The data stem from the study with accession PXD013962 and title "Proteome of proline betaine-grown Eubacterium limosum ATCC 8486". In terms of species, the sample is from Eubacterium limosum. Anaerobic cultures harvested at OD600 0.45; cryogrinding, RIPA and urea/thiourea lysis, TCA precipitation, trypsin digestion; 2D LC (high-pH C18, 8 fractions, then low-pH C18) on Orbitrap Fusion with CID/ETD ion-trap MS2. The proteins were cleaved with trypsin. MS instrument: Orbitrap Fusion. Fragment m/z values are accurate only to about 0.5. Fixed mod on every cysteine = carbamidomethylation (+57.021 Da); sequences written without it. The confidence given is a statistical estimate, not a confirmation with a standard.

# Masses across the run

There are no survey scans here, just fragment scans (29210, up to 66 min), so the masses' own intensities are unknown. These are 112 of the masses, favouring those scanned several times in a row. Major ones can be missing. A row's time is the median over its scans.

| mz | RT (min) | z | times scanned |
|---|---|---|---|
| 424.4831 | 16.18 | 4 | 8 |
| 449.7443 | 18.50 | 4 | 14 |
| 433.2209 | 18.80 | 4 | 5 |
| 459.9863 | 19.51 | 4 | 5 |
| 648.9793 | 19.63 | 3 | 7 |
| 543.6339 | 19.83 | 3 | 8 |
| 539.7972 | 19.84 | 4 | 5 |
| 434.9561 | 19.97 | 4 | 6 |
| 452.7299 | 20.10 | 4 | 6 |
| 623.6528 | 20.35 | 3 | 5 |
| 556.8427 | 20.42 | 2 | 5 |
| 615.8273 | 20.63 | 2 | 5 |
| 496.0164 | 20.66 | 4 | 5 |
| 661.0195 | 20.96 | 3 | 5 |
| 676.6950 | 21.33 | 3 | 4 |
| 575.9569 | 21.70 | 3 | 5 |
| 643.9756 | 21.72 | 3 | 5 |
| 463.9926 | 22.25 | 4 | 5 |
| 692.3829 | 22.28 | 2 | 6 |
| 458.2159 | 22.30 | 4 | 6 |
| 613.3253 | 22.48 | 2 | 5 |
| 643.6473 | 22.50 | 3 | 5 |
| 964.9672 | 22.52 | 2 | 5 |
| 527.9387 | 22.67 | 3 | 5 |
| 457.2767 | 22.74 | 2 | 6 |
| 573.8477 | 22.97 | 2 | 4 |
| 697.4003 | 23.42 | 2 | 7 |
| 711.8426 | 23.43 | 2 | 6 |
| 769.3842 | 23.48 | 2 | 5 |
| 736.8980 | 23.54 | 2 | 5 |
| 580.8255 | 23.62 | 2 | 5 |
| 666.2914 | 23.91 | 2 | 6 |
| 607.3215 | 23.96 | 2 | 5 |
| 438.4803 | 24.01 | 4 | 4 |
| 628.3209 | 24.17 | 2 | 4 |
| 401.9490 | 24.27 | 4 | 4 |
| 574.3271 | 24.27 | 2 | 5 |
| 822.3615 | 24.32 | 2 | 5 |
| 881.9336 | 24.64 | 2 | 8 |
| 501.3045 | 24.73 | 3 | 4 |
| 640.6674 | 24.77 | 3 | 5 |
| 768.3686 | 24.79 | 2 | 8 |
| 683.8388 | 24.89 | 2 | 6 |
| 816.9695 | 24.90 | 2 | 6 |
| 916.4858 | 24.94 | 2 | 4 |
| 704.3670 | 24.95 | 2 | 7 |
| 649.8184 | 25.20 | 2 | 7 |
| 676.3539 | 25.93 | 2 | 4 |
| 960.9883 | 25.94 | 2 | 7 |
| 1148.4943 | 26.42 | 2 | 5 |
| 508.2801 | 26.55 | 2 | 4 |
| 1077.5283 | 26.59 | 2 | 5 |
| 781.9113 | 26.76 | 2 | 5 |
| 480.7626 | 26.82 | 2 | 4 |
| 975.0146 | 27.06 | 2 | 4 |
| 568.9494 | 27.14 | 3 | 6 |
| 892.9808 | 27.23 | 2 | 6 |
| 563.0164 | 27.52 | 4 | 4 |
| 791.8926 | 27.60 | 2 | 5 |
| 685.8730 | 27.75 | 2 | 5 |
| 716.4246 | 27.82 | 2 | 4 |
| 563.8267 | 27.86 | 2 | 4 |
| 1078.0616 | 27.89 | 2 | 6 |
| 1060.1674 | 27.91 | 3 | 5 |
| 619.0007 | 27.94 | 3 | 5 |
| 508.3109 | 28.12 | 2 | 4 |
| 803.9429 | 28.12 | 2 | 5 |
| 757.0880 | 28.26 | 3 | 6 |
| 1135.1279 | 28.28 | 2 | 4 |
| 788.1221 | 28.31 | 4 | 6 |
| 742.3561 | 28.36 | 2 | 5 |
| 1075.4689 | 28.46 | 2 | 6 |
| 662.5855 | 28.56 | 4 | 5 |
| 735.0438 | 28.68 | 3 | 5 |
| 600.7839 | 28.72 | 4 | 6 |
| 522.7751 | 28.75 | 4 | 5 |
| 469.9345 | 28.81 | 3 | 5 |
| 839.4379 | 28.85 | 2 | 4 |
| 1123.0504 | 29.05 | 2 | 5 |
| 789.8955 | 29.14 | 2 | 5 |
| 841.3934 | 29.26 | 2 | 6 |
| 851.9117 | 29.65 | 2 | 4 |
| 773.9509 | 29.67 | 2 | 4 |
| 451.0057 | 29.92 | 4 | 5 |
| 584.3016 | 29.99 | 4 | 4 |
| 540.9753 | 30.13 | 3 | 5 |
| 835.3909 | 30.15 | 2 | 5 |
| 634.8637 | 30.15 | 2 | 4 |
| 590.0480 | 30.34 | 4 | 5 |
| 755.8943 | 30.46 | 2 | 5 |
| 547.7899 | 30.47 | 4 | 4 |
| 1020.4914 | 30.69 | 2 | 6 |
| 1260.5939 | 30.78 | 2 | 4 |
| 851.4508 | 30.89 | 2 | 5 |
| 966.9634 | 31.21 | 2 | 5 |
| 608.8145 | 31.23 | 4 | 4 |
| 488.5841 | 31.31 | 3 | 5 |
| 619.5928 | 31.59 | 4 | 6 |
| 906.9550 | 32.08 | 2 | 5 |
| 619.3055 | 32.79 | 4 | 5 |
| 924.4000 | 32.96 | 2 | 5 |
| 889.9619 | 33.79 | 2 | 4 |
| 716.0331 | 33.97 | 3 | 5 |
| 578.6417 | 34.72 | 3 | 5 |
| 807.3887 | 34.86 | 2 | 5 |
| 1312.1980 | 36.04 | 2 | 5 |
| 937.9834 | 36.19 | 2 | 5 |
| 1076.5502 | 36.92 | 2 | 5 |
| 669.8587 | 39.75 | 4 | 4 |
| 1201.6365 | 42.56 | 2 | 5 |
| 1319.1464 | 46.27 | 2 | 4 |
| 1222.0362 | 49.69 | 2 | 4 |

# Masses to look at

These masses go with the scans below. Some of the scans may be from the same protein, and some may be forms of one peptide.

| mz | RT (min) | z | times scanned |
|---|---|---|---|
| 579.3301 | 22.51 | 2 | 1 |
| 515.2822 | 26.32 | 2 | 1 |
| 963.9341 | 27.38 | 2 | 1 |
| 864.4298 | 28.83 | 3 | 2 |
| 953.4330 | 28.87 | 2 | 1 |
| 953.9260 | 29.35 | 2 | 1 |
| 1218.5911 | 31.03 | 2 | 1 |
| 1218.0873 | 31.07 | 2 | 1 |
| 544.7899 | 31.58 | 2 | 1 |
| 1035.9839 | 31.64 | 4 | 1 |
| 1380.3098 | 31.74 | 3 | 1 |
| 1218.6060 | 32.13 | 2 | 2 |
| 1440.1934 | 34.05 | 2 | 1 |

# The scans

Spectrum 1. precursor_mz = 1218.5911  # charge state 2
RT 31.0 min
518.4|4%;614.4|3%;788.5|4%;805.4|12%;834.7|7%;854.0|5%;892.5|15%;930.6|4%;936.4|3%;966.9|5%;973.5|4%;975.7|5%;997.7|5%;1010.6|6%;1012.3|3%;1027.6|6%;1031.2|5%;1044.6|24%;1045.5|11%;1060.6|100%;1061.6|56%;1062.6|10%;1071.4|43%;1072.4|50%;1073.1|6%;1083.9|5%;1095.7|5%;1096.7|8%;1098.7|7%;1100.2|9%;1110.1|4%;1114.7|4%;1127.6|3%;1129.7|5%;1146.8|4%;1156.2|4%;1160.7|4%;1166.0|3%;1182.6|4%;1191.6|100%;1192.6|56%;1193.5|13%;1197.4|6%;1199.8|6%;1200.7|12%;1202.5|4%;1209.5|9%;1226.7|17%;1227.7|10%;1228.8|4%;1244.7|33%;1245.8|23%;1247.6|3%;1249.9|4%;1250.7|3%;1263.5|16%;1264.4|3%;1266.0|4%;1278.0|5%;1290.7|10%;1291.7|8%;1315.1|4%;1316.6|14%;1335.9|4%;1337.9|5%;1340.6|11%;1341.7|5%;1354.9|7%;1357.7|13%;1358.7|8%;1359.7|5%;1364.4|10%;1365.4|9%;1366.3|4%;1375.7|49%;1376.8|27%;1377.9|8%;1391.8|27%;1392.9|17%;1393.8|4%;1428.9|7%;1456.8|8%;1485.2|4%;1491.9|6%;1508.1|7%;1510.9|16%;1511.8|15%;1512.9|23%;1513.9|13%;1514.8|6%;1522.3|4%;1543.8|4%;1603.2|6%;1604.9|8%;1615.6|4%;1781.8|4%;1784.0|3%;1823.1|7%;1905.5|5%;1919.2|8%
Call: MLLQQGCNVTVMPASSTVDDIR with an M+1 precursor
Estimated confidence: 99%
Assigned peaks: 518.4 is y4, 614.4 is b5, 788.5 is y7-NH3, 805.4 is y7, 892.5 is y8, 975.7 is y18^2, 1027.6 is b9-NH3, 1044.6 is b9, 1045.5 is b9 13C, 1060.6 is y10, 1061.6 is y10 13C, 1127.6 is b10-H2O, 1191.6 is y11, 1192.6 is y11 13C, 1226.7 is b11-H2O, 1227.7 is b11-H2O 13C, 1244.7 is b11, 1245.8 is b11 13C, 1290.7 is y12, 1291.7 is y12 13C, 1357.7 is b12-H2O, 1375.7 is b12, 1376.8 is b12 13C, 1391.8 is y13, 1392.9 is y13 13C, 1543.8 is b14, 1604.9 is y15

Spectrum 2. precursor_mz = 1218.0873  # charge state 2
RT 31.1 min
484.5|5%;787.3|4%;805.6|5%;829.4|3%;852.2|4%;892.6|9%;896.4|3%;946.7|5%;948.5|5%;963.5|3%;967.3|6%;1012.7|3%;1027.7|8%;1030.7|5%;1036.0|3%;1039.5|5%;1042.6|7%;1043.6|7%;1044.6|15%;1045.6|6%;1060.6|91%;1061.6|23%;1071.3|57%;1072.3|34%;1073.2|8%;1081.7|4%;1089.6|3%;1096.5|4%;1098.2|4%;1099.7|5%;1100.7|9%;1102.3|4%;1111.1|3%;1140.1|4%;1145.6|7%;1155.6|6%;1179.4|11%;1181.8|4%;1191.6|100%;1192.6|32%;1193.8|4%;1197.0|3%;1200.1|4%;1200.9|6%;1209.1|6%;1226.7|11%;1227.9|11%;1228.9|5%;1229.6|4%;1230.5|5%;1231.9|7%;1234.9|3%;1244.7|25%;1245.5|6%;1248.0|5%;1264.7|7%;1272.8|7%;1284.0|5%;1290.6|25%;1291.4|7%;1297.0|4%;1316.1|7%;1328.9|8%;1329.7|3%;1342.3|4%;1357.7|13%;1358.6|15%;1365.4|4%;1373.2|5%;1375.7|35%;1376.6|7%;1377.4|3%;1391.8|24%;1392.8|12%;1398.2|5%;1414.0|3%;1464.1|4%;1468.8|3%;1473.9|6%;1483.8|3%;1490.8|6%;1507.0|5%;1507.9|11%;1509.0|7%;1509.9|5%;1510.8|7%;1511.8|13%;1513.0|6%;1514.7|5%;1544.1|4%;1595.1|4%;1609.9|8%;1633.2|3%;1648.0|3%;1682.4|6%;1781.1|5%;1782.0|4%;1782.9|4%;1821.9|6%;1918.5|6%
Call: MLLQQGCNVTVMPASSTVDDIR
Estimated confidence: 99%
Assigned peaks: 805.6 is y7, 892.6 is y8, 963.5 is y9, 1027.7 is b9-NH3, 1039.5 is y19^2, 1042.6 is y10-H2O, 1043.6 is y10-NH3, 1044.6 is b9, 1045.6 is b9 13C, 1060.6 is y10, 1061.6 is y10 13C, 1145.6 is b10, 1191.6 is y11, 1192.6 is y11 13C, 1226.7 is b11-H2O, 1244.7 is b11, 1245.5 is b11 13C, 1290.6 is y12, 1357.7 is b12-H2O, 1358.6 is b12-NH3, 1375.7 is b12, 1376.6 is b12 13C, 1391.8 is y13, 1392.8 is y13 13C, 1490.8 is y14, 1821.9 is y17

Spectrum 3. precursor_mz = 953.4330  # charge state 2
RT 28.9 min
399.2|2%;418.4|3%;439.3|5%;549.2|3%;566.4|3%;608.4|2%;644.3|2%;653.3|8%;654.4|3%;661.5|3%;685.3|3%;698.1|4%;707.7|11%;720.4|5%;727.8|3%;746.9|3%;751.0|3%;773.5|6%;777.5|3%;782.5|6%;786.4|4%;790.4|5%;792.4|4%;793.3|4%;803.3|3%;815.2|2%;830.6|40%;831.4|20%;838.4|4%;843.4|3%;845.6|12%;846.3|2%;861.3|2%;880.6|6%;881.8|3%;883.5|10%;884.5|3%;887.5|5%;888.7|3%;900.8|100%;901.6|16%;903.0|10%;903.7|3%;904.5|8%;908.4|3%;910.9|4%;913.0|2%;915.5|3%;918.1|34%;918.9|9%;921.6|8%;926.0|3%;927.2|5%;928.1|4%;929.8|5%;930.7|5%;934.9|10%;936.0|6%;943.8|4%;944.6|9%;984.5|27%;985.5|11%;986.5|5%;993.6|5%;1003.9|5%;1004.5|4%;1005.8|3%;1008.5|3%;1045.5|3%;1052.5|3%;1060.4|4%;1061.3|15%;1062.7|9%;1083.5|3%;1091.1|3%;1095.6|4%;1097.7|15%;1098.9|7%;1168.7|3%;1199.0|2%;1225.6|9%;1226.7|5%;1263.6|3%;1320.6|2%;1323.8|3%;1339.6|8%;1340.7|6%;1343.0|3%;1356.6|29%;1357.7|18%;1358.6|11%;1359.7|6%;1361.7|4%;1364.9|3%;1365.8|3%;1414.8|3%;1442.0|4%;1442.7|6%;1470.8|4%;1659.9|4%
Call: EFGTMNGAITTEDVYEK with an M+1 precursor
Estimated confidence: 99%
Assigned peaks: 439.3 is y3, 566.4 is b5, 653.3 is y5, 654.4 is y5 13C, 720.4 is b7-NH3, 782.5 is y6, 790.4 is b8-H2O, 883.5 is y7, 884.5 is y7 13C, 904.5 is b9-NH3, 921.6 is b9, 984.5 is y8, 985.5 is y8 13C, 1004.5 is b10-H2O, 1097.7 is y9, 1098.9 is y9 13C, 1168.7 is y10, 1225.6 is y11, 1226.7 is y11 13C, 1339.6 is y12, 1340.7 is y12 13C, 1470.8 is y13

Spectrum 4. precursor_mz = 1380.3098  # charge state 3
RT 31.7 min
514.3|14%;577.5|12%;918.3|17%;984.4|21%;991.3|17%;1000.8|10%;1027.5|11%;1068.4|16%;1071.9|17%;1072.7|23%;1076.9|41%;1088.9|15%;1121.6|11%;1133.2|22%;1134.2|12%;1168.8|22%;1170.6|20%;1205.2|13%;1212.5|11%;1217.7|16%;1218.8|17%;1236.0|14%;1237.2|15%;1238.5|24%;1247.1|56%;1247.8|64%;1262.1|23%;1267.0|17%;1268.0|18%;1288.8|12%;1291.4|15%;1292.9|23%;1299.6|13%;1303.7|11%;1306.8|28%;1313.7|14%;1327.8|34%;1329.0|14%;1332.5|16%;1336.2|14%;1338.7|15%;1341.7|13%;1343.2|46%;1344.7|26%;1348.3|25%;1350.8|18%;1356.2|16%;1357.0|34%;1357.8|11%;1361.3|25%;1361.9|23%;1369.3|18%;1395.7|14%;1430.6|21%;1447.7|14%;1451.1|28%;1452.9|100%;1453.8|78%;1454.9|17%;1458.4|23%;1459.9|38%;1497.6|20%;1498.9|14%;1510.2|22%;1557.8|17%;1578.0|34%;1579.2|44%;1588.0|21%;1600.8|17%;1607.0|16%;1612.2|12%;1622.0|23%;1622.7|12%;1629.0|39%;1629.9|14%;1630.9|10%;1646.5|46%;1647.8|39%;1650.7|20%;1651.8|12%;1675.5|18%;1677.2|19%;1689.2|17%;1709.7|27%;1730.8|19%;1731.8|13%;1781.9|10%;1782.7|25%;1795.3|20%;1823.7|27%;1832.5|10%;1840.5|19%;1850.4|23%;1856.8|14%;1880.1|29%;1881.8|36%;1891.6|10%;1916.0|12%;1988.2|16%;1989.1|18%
Call: VFITSQNHGYAVESIPEDVGTISHVNMNDGSCEGIAYK
Estimated confidence: 90%
Assigned peaks: 984.4 is y9 or b9, 1072.7 is b20^2, 1076.9 is y20^2, 1218.8 is b11, 1247.1 is y23^2, 1299.6 is b12-H2O, 1303.7 is y24^2, 1344.7 is y12, 1557.8 is y14, 1578.0 is y29^2 or b29^2, 1607.0 is b30^2 or y30^2, 1650.7 is b31^2, 1675.5 is y31^2, 1781.9 is y16, 1795.3 is b33^2, 1880.1 is b35^2

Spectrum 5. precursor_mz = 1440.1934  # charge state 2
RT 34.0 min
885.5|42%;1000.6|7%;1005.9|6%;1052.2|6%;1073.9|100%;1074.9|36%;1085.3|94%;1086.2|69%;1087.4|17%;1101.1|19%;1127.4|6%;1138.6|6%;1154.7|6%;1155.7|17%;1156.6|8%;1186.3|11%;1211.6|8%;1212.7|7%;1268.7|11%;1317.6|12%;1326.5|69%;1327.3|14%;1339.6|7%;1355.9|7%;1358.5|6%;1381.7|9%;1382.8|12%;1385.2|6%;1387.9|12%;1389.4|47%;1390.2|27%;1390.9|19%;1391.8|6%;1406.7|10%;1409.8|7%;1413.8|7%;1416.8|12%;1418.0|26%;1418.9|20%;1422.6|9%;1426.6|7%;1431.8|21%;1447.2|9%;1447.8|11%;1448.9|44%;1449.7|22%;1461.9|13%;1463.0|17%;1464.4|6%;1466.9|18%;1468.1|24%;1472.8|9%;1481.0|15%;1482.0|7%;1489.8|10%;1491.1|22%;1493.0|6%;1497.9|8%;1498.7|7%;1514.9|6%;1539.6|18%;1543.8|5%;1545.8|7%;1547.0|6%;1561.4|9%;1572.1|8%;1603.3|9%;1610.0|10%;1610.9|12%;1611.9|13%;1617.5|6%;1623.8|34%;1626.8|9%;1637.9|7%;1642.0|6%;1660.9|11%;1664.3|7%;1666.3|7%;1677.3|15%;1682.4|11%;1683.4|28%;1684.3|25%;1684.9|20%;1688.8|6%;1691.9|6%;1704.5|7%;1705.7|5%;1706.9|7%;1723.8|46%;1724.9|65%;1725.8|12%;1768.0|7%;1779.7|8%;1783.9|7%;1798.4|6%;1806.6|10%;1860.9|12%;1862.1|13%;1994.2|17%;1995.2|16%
Call: NIPAFTVQFHPEASAGPNDTGYLFER with an M+1 precursor
Estimated confidence: 90%
Assigned peaks: 885.5 is y7, 1138.6 is b10-NH3, 1155.7 is b10, 1156.6 is b10 13C, 1211.6 is y10, 1212.7 is y10 13C, 1268.7 is y11, 1326.5 is y24^2, 1339.6 is y12, 1381.7 is b12, 1382.8 is y25^2, 1426.6 is y13, 1497.9 is y14, 1498.7 is y14 13C, 1539.6 is b14, 1610.9 is b15, 1611.9 is b15 13C, 1626.8 is y15, 1706.9 is y16-NH3, 1723.8 is y16, 1860.9 is y17 or b18-H2O

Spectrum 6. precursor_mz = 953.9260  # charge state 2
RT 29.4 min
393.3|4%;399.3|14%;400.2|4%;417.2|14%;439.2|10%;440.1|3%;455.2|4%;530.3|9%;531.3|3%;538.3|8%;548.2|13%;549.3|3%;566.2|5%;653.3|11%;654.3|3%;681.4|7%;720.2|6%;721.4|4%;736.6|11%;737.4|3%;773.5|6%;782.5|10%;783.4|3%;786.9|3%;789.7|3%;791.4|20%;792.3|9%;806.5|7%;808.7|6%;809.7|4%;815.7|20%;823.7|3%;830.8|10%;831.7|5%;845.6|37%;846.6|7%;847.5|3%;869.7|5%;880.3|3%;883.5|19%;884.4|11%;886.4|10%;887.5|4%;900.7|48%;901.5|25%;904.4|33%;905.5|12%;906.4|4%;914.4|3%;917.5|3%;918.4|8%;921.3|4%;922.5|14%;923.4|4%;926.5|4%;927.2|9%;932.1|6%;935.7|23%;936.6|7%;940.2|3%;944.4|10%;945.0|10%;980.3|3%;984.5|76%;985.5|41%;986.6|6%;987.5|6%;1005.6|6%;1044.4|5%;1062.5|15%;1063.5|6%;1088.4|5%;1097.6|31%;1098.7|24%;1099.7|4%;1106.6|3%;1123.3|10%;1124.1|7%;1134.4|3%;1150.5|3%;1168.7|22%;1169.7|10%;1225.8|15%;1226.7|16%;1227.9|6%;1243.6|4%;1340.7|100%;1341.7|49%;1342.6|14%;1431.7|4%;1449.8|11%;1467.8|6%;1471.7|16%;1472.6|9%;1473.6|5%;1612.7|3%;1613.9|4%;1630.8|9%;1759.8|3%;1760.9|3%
Call: EFGTMN[Deamidated]GAITTEDVYEK with an M+1 precursor
Estimated confidence: 90%
Assigned peaks: 417.2 is b4-H2O, 439.2 is y3, 440.1 is y3 13C, 538.3 is y4 or a5, 548.2 is b5-H2O, 549.3 is b5-H2O 13C, 566.2 is b5, 653.3 is y5 or a6, 681.4 is b6, 720.2 is b7-H2O, 736.6 is y13^2, 782.5 is y6, 783.4 is y6 13C, 791.4 is b8-H2O, 815.7 is y15^2, 883.5 is y7, 884.4 is y7 13C, 904.4 is b9-H2O, 922.5 is b9, 923.4 is b9 13C, 944.4 is precursor-H2O^2, 984.5 is y8, 985.5 is y8 13C, 1005.6 is b10-H2O, 1097.6 is y9, 1098.7 is y9 13C, 1106.6 is b11-H2O, 1168.7 is y10, 1169.7 is y10 13C, 1225.8 is y11, 1340.7 is y12, 1341.7 is y12 13C, 1449.8 is b14-H2O, 1467.8 is b14, 1471.7 is y13, 1472.6 is y13 13C, 1630.8 is b15

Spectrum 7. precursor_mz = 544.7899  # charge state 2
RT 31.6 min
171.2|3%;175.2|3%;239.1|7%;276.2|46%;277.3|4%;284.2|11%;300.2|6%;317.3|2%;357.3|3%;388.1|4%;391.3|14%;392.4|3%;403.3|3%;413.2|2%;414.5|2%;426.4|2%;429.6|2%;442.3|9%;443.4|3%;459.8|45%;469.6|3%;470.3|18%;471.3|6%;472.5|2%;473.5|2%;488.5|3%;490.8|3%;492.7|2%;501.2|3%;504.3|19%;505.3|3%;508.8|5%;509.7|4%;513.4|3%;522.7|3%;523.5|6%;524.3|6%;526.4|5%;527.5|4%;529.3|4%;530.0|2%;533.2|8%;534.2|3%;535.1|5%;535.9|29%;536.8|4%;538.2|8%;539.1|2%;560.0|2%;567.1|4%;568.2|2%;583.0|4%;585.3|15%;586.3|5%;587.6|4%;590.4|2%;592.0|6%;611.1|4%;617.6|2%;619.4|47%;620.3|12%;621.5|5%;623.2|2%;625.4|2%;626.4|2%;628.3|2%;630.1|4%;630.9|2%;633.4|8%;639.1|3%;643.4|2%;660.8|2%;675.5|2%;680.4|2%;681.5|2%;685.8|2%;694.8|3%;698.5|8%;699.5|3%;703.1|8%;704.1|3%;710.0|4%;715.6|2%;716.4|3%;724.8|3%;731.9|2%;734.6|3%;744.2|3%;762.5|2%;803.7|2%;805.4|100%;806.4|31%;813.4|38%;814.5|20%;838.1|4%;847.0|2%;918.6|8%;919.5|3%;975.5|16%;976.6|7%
Call: IGIWDIDTR
Estimated confidence: 99%
Assigned peaks: 171.2 is b2, 175.2 is y1, 276.2 is y2, 284.2 is b3, 391.3 is y3, 392.4 is y3 13C, 442.3 is a4, 459.8 is y7^2, 470.3 is b4, 471.3 is b4 13C, 504.3 is y4, 505.3 is y4 13C, 535.9 is precursor-H2O^2, 585.3 is b5, 586.3 is b5 13C, 619.4 is y5, 620.3 is y5 13C, 680.4 is b6-H2O, 805.4 is y6, 806.4 is y6 13C, 813.4 is b7, 814.5 is b7 13C, 918.6 is y7, 919.5 is y7 13C, 975.5 is y8, 976.6 is y8 13C

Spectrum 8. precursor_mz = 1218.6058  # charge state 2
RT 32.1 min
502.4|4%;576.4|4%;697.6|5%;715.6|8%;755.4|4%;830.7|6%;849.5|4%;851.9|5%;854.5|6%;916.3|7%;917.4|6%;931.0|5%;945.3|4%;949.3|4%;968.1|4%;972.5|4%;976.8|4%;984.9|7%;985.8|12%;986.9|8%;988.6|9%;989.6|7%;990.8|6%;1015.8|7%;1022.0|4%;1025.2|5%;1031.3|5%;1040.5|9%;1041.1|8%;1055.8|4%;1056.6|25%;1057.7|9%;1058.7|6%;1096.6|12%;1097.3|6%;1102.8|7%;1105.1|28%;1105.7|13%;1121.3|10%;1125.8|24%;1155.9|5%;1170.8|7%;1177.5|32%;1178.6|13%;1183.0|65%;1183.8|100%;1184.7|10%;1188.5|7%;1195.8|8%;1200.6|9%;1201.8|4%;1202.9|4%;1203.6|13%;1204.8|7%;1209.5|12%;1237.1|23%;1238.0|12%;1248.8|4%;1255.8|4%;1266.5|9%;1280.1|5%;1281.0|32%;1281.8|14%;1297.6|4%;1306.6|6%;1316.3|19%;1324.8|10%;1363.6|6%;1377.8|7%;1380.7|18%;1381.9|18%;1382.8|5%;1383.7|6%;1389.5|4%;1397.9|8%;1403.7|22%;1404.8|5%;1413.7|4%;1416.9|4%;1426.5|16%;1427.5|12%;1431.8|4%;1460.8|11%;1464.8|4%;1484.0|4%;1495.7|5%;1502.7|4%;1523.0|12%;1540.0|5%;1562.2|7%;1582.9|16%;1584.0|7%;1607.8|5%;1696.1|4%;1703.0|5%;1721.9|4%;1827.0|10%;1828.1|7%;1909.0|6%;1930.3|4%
Call: LNPDGIMLSNGPGNPEDNVEIIK
Estimated confidence: 99%
Assigned peaks: 502.4 is y4, 697.6 is y6-H2O, 715.6 is y6, 830.7 is y7, 854.5 is b8, 1056.6 is y9, 1057.7 is y9 13C, 1105.1 is y21^2, 1170.8 is y10, 1248.8 is b13-H2O, 1266.5 is b13, 1324.8 is y12, 1380.7 is b14, 1460.8 is b15-NH3, 1495.7 is y14, 1582.9 is y15, 1584.0 is y15 13C, 1721.9 is b17, 1827.0 is y17, 1828.1 is y17 13C

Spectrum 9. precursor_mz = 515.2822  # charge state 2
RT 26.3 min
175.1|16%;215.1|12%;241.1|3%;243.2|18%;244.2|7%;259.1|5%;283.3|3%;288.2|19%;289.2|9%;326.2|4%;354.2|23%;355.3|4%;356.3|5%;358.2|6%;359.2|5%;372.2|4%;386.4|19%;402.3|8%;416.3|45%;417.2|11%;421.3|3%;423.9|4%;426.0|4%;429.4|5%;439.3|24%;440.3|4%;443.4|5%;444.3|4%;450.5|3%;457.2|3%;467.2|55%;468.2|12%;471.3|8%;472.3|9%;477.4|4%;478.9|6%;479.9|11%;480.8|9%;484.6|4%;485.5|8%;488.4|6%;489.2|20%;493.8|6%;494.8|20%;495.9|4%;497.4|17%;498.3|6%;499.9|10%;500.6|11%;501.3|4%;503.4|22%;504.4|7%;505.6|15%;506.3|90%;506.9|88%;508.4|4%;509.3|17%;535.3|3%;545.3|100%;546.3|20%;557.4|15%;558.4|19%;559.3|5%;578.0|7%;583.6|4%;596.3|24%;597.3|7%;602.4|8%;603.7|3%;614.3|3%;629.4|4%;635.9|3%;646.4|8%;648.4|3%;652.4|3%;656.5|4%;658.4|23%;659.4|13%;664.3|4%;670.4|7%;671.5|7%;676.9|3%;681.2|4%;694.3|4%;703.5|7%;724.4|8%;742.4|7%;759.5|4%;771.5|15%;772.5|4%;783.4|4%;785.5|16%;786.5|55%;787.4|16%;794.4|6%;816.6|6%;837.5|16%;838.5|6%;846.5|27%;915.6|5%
Call: EELLEQIR
Estimated confidence: 99%
Assigned peaks: 175.1 is y1, 241.1 is b2-H2O, 259.1 is b2, 288.2 is y2, 354.2 is b3-H2O, 355.3 is b3-H2O 13C, 372.2 is b3, 386.4 is y6^2, 416.3 is y3, 417.2 is y3 13C, 467.2 is b4-H2O, 468.2 is b4-H2O 13C, 506.3 is precursor-H2O^2, 545.3 is y4, 546.3 is y4 13C, 596.3 is b5-H2O, 597.3 is b5-H2O 13C, 614.3 is b5, 658.4 is y5, 659.4 is y5 13C, 724.4 is b6-H2O, 742.4 is b6, 771.5 is y6, 772.5 is y6 13C, 837.5 is b7-H2O

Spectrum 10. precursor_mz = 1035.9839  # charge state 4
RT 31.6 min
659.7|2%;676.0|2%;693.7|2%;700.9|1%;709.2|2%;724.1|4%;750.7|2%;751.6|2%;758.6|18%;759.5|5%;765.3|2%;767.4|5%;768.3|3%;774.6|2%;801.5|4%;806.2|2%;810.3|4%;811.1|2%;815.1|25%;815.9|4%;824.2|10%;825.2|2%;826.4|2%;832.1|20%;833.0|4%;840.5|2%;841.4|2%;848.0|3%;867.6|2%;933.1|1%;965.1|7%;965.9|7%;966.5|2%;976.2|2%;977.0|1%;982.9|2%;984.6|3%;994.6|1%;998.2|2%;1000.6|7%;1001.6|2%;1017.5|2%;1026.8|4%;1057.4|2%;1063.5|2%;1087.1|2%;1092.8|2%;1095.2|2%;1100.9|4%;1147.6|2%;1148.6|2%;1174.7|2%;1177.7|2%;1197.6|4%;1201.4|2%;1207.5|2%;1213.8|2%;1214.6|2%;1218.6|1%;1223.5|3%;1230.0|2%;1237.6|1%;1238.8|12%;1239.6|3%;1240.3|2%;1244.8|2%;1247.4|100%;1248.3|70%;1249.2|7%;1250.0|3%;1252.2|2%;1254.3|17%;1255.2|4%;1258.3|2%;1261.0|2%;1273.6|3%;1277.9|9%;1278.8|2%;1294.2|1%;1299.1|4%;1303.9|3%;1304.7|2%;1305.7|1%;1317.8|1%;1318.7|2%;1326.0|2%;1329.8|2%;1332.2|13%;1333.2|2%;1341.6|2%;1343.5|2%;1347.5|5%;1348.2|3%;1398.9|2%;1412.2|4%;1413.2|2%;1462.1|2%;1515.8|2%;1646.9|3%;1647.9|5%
Call: VFITSQNHGYAVESIPEDVGTISHVNMNDGSCEGIAYK with an M+2 precursor
Estimated confidence: 85%
Other contenders: something else 15%
Assigned peaks: 758.6 is b14-H2O^2, 815.1 is b15-H2O^2, 824.2 is b15^2, 832.1 is y23^3, 840.5 is y7, 1147.6 is b10, 1247.4 is y23^2, 1332.2 is b25-H2O^2, 1646.9 is b15

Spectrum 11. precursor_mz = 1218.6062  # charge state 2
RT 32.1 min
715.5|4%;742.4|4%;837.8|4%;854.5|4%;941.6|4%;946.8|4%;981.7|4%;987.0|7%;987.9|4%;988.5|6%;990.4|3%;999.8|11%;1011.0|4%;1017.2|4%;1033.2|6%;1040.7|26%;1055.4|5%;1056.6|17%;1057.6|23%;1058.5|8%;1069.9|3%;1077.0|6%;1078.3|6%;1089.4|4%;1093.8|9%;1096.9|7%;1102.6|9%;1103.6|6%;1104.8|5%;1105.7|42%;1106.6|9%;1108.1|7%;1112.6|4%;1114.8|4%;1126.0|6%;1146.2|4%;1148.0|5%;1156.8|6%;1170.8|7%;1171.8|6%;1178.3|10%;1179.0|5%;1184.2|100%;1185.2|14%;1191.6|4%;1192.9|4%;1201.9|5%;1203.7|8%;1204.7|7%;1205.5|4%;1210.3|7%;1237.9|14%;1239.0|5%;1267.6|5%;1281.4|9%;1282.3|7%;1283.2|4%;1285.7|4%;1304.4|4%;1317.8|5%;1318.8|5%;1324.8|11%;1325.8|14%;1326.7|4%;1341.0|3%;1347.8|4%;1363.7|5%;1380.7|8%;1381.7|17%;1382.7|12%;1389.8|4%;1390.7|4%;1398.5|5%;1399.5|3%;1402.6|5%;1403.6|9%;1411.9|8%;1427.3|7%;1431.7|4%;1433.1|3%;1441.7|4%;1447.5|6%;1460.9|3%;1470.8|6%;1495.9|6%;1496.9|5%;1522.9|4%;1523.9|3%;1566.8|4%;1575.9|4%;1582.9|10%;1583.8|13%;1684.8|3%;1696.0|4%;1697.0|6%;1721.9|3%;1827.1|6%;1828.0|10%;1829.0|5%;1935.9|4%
Same precursor as scan 8 and at about the same time. The peaks in common include that scan's b8, b14, b17, y6, y9, y12, y14 and y15.
Call: LNPDGIMLSNGPGNPEDNVEIIK
Estimated confidence: 90%
Assigned peaks: 715.5 is y6, 854.5 is b8, 1056.6 is y9, 1112.6 is b11, 1191.6 is b12-H2O, 1324.8 is y12, 1380.7 is b14, 1381.7 is y13, 1382.7 is y13 13C, 1495.9 is y14, 1496.9 is y14 13C, 1582.9 is y15, 1696.0 is y16, 1721.9 is b17

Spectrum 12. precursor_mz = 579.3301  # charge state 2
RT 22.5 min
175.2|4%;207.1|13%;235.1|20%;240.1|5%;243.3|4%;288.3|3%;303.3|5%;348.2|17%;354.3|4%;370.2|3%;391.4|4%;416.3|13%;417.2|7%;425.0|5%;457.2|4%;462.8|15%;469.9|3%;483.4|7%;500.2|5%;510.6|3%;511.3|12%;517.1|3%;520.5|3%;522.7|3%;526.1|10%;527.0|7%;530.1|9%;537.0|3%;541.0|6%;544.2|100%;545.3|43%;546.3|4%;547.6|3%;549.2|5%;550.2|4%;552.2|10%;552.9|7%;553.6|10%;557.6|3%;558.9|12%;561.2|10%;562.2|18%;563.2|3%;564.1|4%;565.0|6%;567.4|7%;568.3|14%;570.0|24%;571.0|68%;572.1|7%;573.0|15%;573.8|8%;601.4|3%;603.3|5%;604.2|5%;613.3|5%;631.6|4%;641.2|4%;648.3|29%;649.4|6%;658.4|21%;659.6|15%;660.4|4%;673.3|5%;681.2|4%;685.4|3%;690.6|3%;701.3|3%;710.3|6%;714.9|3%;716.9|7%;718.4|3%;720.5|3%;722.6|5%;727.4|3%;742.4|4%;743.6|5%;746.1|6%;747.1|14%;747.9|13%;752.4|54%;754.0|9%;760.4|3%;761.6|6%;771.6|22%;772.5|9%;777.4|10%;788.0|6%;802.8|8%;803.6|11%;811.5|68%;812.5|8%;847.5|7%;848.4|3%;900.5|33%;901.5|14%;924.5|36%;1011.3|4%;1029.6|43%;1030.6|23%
Against scan 9, this peptide measures about 128.10 Da heavier. The peaks in common include scan 9's y1, y2, y3, y5 and y6. Shifted by that mass: scan 9's b3 to 500.2 (b4 here), b5 to 742.4 (b6 here).
Call: KEELLEQIR
Estimated confidence: 99%
Assigned peaks: 175.2 is y1, 240.1 is b2-H2O, 288.3 is y2, 370.2 is b3-NH3, 416.3 is y3, 500.2 is b4, 613.3 is b5, 658.4 is y5, 742.4 is b6, 771.6 is y6, 772.5 is y6 13C, 900.5 is y7, 901.5 is y7 13C, 1029.6 is y8, 1030.6 is y8 13C

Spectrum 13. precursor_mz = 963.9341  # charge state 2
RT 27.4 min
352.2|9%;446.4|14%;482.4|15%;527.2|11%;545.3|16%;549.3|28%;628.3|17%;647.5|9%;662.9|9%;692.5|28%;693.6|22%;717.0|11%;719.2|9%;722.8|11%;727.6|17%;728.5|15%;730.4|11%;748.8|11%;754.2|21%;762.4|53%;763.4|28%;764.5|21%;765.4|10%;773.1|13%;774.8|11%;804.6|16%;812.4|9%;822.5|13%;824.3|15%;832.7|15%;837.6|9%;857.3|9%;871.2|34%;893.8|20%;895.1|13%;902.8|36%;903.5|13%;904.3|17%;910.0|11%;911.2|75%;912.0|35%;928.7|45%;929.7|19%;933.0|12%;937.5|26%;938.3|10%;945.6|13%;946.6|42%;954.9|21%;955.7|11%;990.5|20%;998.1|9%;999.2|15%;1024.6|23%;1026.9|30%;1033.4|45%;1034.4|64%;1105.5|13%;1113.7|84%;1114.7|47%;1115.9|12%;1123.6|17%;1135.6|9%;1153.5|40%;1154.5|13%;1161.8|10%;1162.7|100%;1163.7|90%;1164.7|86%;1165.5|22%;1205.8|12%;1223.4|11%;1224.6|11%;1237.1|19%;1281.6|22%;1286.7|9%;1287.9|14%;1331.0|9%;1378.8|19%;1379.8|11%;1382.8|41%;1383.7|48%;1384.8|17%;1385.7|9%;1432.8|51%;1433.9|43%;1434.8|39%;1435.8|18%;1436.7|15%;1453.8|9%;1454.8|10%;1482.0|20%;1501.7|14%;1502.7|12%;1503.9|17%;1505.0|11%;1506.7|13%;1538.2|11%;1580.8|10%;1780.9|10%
Call: SVCVVTQESDCICELK
Estimated confidence: 99%
Assigned peaks: 446.4 is b4, 527.2 is b5-H2O, 545.3 is b5, 549.3 is y4, 628.3 is b6-H2O, 822.5 is y6, 871.2 is y14^2, 903.5 is b8, 937.5 is y7, 938.3 is y7 13C, 954.9 is precursor-H2O^2, 990.5 is b9, 1024.6 is y8, 1105.5 is b10, 1153.5 is y9, 1154.5 is y9 13C, 1281.6 is y10, 1378.8 is b12, 1379.8 is b12 13C, 1382.8 is y11, 1580.8 is y13, 1780.9 is b15

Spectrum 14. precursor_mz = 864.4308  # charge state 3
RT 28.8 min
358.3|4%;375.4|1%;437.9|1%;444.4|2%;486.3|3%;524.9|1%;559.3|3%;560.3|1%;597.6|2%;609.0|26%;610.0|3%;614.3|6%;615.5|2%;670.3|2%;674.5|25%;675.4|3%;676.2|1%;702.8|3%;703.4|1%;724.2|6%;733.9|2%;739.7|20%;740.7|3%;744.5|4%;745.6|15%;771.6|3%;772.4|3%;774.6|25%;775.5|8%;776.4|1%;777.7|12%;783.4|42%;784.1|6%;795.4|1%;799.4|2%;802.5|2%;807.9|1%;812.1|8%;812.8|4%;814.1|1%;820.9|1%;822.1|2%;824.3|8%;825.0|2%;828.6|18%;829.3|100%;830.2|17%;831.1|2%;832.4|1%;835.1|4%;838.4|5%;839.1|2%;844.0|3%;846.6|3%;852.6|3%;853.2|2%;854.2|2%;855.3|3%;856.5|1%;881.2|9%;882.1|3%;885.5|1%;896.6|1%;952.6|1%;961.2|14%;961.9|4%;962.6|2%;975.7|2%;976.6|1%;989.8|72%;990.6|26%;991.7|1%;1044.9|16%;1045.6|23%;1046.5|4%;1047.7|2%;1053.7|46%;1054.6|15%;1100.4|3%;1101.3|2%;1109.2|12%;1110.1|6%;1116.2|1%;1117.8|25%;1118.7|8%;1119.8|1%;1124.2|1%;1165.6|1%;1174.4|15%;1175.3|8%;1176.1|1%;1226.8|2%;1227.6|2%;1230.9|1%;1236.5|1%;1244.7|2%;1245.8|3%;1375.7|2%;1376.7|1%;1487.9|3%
Compared with scan 2, the neutral mass is about 156.11 Da heavier. Recurring here: scan 2's b11 and b12. Moved by the same mass, divided by the ion's charge: scan 2's y19^2 to 1117.8 (y20^2 here).
Call: MLLQQGCNVTVMPASSTVDDIRR
Estimated confidence: 99%
Assigned peaks: 358.3 is b3, 486.3 is b4, 559.3 is y4, 609.0 is y11^2, 674.5 is y5, 675.4 is y5 13C, 724.2 is y13^2, 745.6 is y20^3, 772.4 is b14^2, 774.6 is y14^2, 783.4 is y21^3, 824.3 is y15^2, 881.2 is y16^2, 961.2 is y17^2, 989.8 is y18^2, 1044.9 is y19-H2O^2 or b9, 1053.7 is y19^2, 1117.8 is y20^2, 1174.4 is y21^2, 1244.7 is b11, 1375.7 is b12, 1376.7 is b12 13C

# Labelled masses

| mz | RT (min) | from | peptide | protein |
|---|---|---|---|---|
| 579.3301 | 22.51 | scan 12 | KEELLEQIR | carA |
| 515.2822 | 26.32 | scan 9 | EELLEQIR | carA |
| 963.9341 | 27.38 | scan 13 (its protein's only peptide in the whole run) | SVCVVTQESDCICELK | GNAT family N-acetyltransferase (A0ABT5UP71) (rests on one peptide) |
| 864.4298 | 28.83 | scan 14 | MLLQQGCNVTVMPASSTVDDIRR | carA |
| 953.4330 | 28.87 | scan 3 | EFGTMNGAITTEDVYEK with an M+1 precursor | carA |
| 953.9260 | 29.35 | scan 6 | EFGTMN[Deamidated]GAITTEDVYEK with an M+1 precursor | carA |
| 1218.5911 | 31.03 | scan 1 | MLLQQGCNVTVMPASSTVDDIR with an M+1 precursor | carA |
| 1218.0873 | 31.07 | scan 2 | MLLQQGCNVTVMPASSTVDDIR | carA |
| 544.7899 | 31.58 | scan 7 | IGIWDIDTR | carA |
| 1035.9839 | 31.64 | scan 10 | VFITSQNHGYAVESIPEDVGTISHVNMNDGSCEGIAYK with an M+2 precursor | carA |
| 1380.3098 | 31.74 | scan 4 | VFITSQNHGYAVESIPEDVGTISHVNMNDGSCEGIAYK | carA |
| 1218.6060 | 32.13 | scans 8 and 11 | LNPDGIMLSNGPGNPEDNVEIIK | carA |
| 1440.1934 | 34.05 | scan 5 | NIPAFTVQFHPEASAGPNDTGYLFER with an M+1 precursor | carA |

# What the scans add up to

- Scans 1, 2, 3, 4, 5, 6, 7, 8, 9, 10, 11, 12 and 14: 9 peptides of Carbamoyl phosphate synthase small chain (carA, A0AAC9QTG3). These scans cover residues 113-121, 129-154, 197-242 and 294-357 of its 370 residues.